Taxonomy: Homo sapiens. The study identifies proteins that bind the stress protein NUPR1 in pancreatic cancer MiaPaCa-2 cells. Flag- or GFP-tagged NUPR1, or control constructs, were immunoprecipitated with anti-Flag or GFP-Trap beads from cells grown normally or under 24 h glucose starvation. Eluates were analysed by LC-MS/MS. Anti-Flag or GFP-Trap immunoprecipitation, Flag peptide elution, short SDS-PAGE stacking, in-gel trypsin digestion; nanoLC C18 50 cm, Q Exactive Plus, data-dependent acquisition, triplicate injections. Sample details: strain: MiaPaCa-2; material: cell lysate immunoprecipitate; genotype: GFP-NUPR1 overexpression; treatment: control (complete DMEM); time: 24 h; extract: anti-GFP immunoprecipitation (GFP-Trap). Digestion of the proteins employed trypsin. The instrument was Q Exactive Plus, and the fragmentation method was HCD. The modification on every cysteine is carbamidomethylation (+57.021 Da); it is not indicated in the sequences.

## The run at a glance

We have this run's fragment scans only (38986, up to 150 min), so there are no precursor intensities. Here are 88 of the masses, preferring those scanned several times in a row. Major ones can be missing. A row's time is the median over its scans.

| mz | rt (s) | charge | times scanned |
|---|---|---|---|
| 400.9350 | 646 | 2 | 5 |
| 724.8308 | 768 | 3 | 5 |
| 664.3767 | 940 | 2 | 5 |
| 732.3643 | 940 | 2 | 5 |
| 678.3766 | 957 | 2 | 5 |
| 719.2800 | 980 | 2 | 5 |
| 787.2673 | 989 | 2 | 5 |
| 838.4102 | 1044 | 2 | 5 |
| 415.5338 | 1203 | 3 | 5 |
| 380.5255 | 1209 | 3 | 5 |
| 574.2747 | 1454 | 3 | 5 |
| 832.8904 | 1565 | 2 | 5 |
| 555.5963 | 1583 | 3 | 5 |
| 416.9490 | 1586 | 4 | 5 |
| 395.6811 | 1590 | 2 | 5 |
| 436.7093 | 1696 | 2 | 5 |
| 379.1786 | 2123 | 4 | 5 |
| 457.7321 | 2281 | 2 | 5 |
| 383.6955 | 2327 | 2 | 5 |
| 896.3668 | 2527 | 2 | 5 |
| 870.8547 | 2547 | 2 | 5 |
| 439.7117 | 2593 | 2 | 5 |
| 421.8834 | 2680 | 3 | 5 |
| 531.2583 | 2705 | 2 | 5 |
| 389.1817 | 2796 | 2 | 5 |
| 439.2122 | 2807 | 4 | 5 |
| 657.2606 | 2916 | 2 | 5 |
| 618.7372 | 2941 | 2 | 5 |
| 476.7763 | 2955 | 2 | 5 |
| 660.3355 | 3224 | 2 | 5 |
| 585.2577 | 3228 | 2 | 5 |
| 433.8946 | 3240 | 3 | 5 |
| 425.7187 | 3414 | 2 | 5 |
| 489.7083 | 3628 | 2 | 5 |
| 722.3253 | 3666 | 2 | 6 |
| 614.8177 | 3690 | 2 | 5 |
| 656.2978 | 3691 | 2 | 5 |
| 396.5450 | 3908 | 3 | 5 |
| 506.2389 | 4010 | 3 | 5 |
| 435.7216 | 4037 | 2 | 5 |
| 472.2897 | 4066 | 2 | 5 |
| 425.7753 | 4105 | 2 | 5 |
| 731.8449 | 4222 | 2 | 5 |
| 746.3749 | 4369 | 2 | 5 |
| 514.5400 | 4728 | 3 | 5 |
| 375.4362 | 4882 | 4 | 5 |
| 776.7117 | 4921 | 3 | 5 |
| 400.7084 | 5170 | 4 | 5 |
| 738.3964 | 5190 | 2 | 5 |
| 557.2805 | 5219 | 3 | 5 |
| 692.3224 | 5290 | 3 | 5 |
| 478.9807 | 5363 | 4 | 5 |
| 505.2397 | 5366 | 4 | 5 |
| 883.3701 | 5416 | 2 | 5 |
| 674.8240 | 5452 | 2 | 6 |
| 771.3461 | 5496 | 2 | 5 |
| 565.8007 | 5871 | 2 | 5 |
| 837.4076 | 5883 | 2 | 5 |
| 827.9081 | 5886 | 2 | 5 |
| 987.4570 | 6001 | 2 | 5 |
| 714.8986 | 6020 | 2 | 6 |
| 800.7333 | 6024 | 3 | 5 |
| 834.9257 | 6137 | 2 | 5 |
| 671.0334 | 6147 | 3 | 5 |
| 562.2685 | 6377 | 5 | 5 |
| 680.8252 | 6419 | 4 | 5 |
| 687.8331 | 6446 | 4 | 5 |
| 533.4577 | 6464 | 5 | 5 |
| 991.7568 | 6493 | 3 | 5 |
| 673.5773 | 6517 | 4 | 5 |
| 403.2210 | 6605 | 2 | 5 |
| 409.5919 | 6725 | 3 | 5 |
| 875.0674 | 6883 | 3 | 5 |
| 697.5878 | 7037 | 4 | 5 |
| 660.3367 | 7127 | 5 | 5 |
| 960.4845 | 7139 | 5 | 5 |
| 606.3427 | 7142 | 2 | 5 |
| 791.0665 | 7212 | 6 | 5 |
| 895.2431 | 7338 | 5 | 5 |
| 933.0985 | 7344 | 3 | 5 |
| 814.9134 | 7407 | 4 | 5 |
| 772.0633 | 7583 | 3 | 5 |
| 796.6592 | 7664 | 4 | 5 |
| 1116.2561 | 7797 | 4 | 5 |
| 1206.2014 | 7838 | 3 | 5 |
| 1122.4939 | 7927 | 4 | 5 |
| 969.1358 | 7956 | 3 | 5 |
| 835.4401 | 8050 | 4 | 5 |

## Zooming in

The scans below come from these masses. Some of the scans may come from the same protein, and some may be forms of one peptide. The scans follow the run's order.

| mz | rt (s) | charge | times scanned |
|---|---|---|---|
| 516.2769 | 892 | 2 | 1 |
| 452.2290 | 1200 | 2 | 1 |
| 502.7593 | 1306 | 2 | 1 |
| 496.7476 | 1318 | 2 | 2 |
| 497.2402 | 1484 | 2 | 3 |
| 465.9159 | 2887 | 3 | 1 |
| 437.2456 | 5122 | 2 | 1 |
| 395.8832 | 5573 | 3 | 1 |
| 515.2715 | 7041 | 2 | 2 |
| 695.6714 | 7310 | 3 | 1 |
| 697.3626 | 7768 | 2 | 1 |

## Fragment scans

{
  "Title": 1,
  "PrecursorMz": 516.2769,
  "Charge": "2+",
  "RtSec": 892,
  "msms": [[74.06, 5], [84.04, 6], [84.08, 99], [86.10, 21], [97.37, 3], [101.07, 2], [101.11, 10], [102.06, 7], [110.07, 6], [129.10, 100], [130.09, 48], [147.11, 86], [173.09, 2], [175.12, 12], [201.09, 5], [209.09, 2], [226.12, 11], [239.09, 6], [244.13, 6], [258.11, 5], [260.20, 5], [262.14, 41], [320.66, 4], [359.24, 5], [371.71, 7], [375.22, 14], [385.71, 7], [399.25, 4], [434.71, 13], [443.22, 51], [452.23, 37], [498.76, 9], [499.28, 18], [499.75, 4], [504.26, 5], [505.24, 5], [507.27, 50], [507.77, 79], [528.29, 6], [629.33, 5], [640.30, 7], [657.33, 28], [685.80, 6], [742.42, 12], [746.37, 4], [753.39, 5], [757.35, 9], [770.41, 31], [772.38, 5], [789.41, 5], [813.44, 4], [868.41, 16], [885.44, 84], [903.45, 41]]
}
Possible identities:
* KNREELDK	high, 99%
From: Keratin, type I cytoskeletal 18 (KRT18, P05783) (or a close relative)
Peak annotations:
84.04 → imm. E-18
84.08 → imm. K-17
86.10 → imm. L/I
101.11 → a1
102.06 → imm. E
129.10 → y1-18
130.09 → y1-17
147.11 → y1
226.12 → b2-17
244.13 → y2-18
262.14 → y2
320.66 → b5-17^2+
375.22 → y3
385.71 → b6^2+
399.25 → b3
434.71 → b7-17^2+
443.22 → b7^2+
452.23 → y7^2+
504.26 → y4
507.27 → parent-18^2+
507.77 → parent-17^2+
528.29 → b4
640.30 → b5-17
657.33 → b5
742.42 → a6
753.39 → b6-17
770.41 → b6
772.38 → y6-17
789.41 → y6
868.41 → b7-17
885.44 → b7
903.45 → y7

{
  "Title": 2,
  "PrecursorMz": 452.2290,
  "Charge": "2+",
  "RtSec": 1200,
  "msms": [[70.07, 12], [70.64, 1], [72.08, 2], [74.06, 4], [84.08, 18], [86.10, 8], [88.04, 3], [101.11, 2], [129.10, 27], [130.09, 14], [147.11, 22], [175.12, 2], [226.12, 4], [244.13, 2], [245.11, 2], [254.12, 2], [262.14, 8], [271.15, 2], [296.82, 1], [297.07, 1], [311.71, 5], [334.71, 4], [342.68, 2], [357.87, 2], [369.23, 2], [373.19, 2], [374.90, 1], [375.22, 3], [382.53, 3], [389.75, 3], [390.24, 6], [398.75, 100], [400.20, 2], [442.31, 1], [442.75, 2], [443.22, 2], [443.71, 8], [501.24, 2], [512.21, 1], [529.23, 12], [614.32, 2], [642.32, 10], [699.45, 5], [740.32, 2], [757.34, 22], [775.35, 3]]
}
Against scan 1, the neutral mass is about 128.10 Da lighter. The peaks in common include that scan's y1, y2 and y3. Shifted by that mass: scan 1's b3 to 271.15 (b2 here), b4 to 400.20 (b3 here), b5 to 529.23 (b4 here), b6 to 642.32 (b5 here), b7 to 757.34 (b6 here).
Possible identities:
* NREELDK	high, 99%
From: Keratin, type I cytoskeletal 18 (KRT18, P05783) (or a close relative)
Peak annotations:
84.08 → imm. K-17
86.10 → imm. L/I
88.04 → imm. D
101.11 → imm. K
129.10 → y1-18
130.09 → y1-17
147.11 → y1
244.13 → y2-18
245.11 → y2-17
254.12 → b2-17
262.14 → y2
271.15 → b2
375.22 → y3
400.20 → b3
443.22 → parent-18^2+
443.71 → parent-17^2+
501.24 → a4
512.21 → b4-17
529.23 → b4
614.32 → a5
642.32 → b5
740.32 → b6-17
757.34 → b6

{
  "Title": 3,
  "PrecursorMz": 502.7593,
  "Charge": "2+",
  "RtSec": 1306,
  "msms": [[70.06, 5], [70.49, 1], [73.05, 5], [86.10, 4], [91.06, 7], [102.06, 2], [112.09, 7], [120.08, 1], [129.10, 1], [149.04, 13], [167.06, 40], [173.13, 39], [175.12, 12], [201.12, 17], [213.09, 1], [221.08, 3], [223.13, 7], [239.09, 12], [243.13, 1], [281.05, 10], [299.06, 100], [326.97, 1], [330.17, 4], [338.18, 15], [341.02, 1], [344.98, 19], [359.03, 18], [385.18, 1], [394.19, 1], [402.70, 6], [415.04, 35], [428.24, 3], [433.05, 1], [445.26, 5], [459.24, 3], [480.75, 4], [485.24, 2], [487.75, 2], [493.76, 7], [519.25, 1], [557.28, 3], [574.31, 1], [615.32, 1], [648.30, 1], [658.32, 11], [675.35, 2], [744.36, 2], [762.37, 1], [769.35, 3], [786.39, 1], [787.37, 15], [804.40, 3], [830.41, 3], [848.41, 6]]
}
Possible identities:
* SLETENRR	high, 99%
From: Keratin, type I cytoskeletal 18 (KRT18, P05783) (or a close relative)
Peak annotations:
86.10 → imm. L/I
102.06 → imm. E
112.09 → imm. R-17
173.13 → a2
175.12 → y1
201.12 → b2
330.17 → b3
338.18 → y5^2+
394.19 → y6-17^2+
402.70 → y6^2+
428.24 → y3-17
445.26 → y3
459.24 → y7^2+
493.76 → parent-18^2+
557.28 → y4-17
574.31 → y4
658.32 → y5-17
675.35 → y5
786.39 → y6-18
787.37 → y6-17
804.40 → y6
830.41 → b7

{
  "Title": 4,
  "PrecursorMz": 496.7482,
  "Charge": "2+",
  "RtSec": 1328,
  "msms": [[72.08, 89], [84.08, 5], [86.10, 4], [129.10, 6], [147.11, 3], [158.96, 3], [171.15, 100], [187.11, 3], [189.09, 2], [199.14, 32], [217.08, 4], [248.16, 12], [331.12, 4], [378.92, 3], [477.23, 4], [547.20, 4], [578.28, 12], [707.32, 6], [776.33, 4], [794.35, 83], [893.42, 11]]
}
Possible identities:
* VVSETNDTK	high, 99%
From: Keratin, type I cytoskeletal 18 (KRT18, P05783) (or a close relative)
Peak annotations:
72.08 → imm. V
84.08 → imm. K-17
129.10 → y1-18
147.11 → y1
171.15 → a2
187.11 → internal VS
189.09 → internal SE-28
199.14 → b2
217.08 → internal SE
248.16 → y2
331.12 → internal TND
477.23 → y4
578.28 → y5
707.32 → y6
776.33 → y7-18
794.35 → y7
893.42 → y8

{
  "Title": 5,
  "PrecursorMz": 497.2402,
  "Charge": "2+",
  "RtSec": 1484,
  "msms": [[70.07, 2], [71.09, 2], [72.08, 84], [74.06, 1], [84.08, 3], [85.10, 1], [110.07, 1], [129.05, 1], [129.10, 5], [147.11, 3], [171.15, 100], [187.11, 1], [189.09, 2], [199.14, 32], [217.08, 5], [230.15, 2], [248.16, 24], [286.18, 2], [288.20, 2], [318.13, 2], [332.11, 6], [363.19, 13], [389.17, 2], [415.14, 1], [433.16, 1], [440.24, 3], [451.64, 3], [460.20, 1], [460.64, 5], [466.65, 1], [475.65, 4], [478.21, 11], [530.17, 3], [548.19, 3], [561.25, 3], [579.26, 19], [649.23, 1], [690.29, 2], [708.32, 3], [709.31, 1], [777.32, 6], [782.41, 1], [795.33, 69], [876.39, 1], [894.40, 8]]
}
Relative to scan 4, the neutral mass is about 0.98 Da heavier. Shared peaks include that scan's b2, y1 and y2. Shifted by that mass: that scan's y4 to 478.21, y5 to 579.26, y7 to 795.33, y8 to 894.40.
Possible identities:
* VVSETN(+0.98)DTK	high, 99%
From: Keratin, type I cytoskeletal 18 (KRT18, P05783) (or a close relative)
Peak annotations:
72.08 → imm. V
74.06 → imm. T
84.08 → imm. K-17
129.10 → y1-18
147.11 → y1
171.15 → a2
187.11 → internal VS
189.09 → internal SE-28
199.14 → b2
217.08 → internal SE
230.15 → y2-18
248.16 → y2
286.18 → b3
318.13 → internal SET
332.11 → internal TN(+0.98)D
363.19 → y3
389.17 → y7-18^2+
433.16 → internal SETN(+0.98)
460.20 → y4-18
478.21 → y4
561.25 → y5-18
579.26 → y5
690.29 → y6-18
777.32 → y7-18
795.33 → y7
876.39 → y8-18
894.40 → y8

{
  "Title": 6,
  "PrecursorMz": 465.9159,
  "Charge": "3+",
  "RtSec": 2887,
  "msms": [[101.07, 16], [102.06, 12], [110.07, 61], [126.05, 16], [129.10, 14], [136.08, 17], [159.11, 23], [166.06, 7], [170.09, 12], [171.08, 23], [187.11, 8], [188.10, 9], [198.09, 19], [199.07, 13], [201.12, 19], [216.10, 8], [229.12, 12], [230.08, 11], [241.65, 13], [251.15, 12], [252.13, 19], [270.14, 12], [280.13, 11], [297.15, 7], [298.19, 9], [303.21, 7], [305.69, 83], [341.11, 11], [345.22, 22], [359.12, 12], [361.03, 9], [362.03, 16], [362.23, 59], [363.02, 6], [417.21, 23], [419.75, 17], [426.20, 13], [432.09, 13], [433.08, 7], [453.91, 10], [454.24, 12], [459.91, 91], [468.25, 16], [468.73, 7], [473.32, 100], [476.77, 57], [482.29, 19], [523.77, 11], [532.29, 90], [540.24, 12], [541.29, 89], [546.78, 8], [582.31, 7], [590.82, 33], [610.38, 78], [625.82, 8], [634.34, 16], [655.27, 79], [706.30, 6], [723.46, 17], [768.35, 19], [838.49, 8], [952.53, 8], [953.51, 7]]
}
Possible identities:
* QSVENDIHGLRK	high, 99%
From: Keratin, type I cytoskeletal 18 (KRT18, P05783) (or a close relative)
Peak annotations:
101.07 → a1
102.06 → imm. E
110.07 → imm. H
129.10 → y1-18
159.11 → internal SV-28
187.11 → internal SV
188.10 → a2
198.09 → b2-18
199.07 → b2-17
201.12 → internal VE-28
216.10 → b2
229.12 → internal VE
230.08 → internal ND
251.15 → internal IH
297.15 → b3-18
303.21 → y2
305.69 → y5^2+
341.11 → internal END-18
359.12 → internal END
362.23 → y6^2+
419.75 → y7^2+
426.20 → b4-18
459.91 → parent-18^3+
473.32 → y4
476.77 → y8^2+
532.29 → y9-18^2+
540.24 → b5-18
541.29 → y9^2+
582.31 → y10-17^2+
590.82 → y10^2+
610.38 → y5
625.82 → y11-17^2+
634.34 → y11^2+
655.27 → b6-18
723.46 → y6
768.35 → b7-18
838.49 → y7
952.53 → y8

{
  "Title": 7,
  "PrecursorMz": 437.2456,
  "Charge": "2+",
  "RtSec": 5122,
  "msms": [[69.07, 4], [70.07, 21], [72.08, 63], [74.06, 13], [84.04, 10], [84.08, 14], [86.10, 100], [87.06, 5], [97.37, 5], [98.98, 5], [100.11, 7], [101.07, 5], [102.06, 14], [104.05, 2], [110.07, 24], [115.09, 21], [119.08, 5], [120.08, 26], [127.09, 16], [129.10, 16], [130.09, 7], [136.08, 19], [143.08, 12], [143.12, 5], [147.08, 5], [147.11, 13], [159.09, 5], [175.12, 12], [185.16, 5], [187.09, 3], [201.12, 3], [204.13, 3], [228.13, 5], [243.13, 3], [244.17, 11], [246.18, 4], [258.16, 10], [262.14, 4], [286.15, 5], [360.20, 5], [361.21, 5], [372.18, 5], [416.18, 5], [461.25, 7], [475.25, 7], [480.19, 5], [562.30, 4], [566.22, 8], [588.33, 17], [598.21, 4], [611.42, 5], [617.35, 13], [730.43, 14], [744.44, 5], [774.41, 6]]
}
Possible identities:
* VWLNVDK	high, 99%
From: Inositol polyphosphate-4-phosphatase type I A (INPP4A, Q96PE3)
Peak annotations:
72.08 → imm. V
84.08 → imm. K-17
86.10 → imm. L/I
87.06 → imm. N
129.10 → y1-18
130.09 → y1-17
147.11 → y1
159.09 → imm. W
258.16 → a2
262.14 → y2
286.15 → b2
361.21 → y3
475.25 → y4
588.33 → y5
774.41 → y6

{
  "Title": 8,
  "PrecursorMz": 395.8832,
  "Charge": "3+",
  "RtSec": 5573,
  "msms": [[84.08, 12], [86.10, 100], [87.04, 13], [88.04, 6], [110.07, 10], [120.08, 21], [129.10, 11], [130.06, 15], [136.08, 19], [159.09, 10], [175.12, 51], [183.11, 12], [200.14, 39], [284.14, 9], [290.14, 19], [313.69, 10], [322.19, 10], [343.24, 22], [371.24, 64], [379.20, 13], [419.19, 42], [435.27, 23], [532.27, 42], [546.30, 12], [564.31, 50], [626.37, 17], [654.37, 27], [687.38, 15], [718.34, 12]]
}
Possible identities:
* RTIPWLEDR	high, 99%
From: Alpha-actinin-4 (ACTN4, O43707)
Peak annotations:
86.10 → imm. L/I
88.04 → imm. D
159.09 → imm. W
175.12 → y1
284.14 → internal PW
290.14 → y2
343.24 → a3
371.24 → b3
419.19 → y3
532.27 → y4
626.37 → a5
654.37 → b5
718.34 → y5

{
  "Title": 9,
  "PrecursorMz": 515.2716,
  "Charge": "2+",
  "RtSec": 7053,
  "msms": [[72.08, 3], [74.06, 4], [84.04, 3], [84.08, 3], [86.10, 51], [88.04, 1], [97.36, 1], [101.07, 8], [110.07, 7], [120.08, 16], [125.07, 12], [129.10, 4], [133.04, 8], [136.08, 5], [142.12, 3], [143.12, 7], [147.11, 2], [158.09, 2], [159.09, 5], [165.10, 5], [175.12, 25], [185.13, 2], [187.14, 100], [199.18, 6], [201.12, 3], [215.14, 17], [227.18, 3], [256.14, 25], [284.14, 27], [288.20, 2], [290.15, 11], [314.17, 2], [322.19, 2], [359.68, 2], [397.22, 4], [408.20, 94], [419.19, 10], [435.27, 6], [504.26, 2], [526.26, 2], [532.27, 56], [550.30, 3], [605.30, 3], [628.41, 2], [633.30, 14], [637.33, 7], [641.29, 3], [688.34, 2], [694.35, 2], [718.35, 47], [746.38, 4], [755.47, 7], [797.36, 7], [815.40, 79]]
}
Against scan 8, this peptide measures about 156.10 Da lighter. Recurring here: scan 8's y1, y2, y3, y4 and y5. Moved by the same mass: scan 8's b3 to 215.14 (b2 here).
Possible identities:
* TIPWLEDR	high, 99%
From: Alpha-actinin-4 (ACTN4, O43707)
Peak annotations:
74.06 → a1
84.04 → imm. E-18
86.10 → imm. L/I
88.04 → imm. D
158.09 → y1-17
159.09 → imm. W
175.12 → y1
187.14 → a2
215.14 → b2
256.14 → internal PW-28
284.14 → internal PW
290.15 → y2
359.68 → y5^2+
397.22 → internal IPW
408.20 → y6^2+
419.19 → y3
532.27 → y4
641.29 → internal PWLED
718.35 → y5
815.40 → y6

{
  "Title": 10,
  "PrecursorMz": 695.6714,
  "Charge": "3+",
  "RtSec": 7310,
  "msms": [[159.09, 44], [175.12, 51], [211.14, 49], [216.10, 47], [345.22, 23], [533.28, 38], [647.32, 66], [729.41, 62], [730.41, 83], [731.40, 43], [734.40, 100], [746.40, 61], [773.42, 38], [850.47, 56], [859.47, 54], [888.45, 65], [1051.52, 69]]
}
Possible identities:
* HGPGLANVCQYDEWIAVR	fairly high, 90%
From: GAS2-like protein 3 (GAS2L3, Q86XJ1)
Peak annotations:
159.09 → imm. W
175.12 → y1
345.22 → y3
533.28 → b6
647.32 → b7
746.40 → b8
773.42 → y6
888.45 → y7
1051.52 → y8

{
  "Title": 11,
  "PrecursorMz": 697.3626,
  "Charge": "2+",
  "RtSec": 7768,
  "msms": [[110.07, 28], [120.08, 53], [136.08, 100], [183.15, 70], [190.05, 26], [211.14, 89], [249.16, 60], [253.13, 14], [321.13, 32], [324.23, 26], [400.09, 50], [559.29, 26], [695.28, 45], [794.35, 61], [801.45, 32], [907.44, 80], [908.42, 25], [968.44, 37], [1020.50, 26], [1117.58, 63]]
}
Possible identities:
* YIPLIVDICCK	high, 99%
From: Rho GTPase-activating protein 21 (ARHGAP21, Q5T5U3)
Peak annotations:
136.08 → imm. Y
183.15 → internal IP-28
211.14 → internal IP
249.16 → a2
324.23 → internal IPL
559.29 → y9^2+
695.28 → y5
794.35 → y6
907.44 → y7
1020.50 → y8
1117.58 → y9

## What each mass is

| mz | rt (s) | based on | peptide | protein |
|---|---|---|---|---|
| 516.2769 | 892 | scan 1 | KNREELDK | KRT18 (or a close relative) |
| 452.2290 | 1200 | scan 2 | NREELDK | KRT18 (or a close relative) |
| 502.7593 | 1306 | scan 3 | SLETENRR | KRT18 (or a close relative) |
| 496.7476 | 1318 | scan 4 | VVSETNDTK | KRT18 (or a close relative) |
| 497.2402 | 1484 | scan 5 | VVSETN(+0.98)DTK | KRT18 (or a close relative) |
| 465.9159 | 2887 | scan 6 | QSVENDIHGLRK | KRT18 (or a close relative) |
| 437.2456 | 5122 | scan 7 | VWLNVDK | INPP4A |
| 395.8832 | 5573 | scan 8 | RTIPWLEDR | ACTN4 |
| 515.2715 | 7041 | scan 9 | TIPWLEDR | ACTN4 |
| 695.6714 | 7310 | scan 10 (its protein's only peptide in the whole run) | HGPGLANVCQYDEWIAVR | GAS2L3 (rests on one peptide) |
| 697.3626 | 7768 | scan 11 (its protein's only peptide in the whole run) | YIPLIVDICCK | ARHGAP21 (rests on one peptide) |

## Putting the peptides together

- Scans 1, 2, 3, 4, 5 and 6: 5 peptides of Keratin, type I cytoskeletal 18 (KRT18, P05783). These scans cover residues 100-107, 176-187, 262-269 and 418-426 of its 430 residues. 1 of the peptides could also come from a close relative.
- Scans 8 and 9: 2 peptides of Alpha-actinin-4 (ACTN4, O43707). These scans cover residues 311-319 of its 911 residues.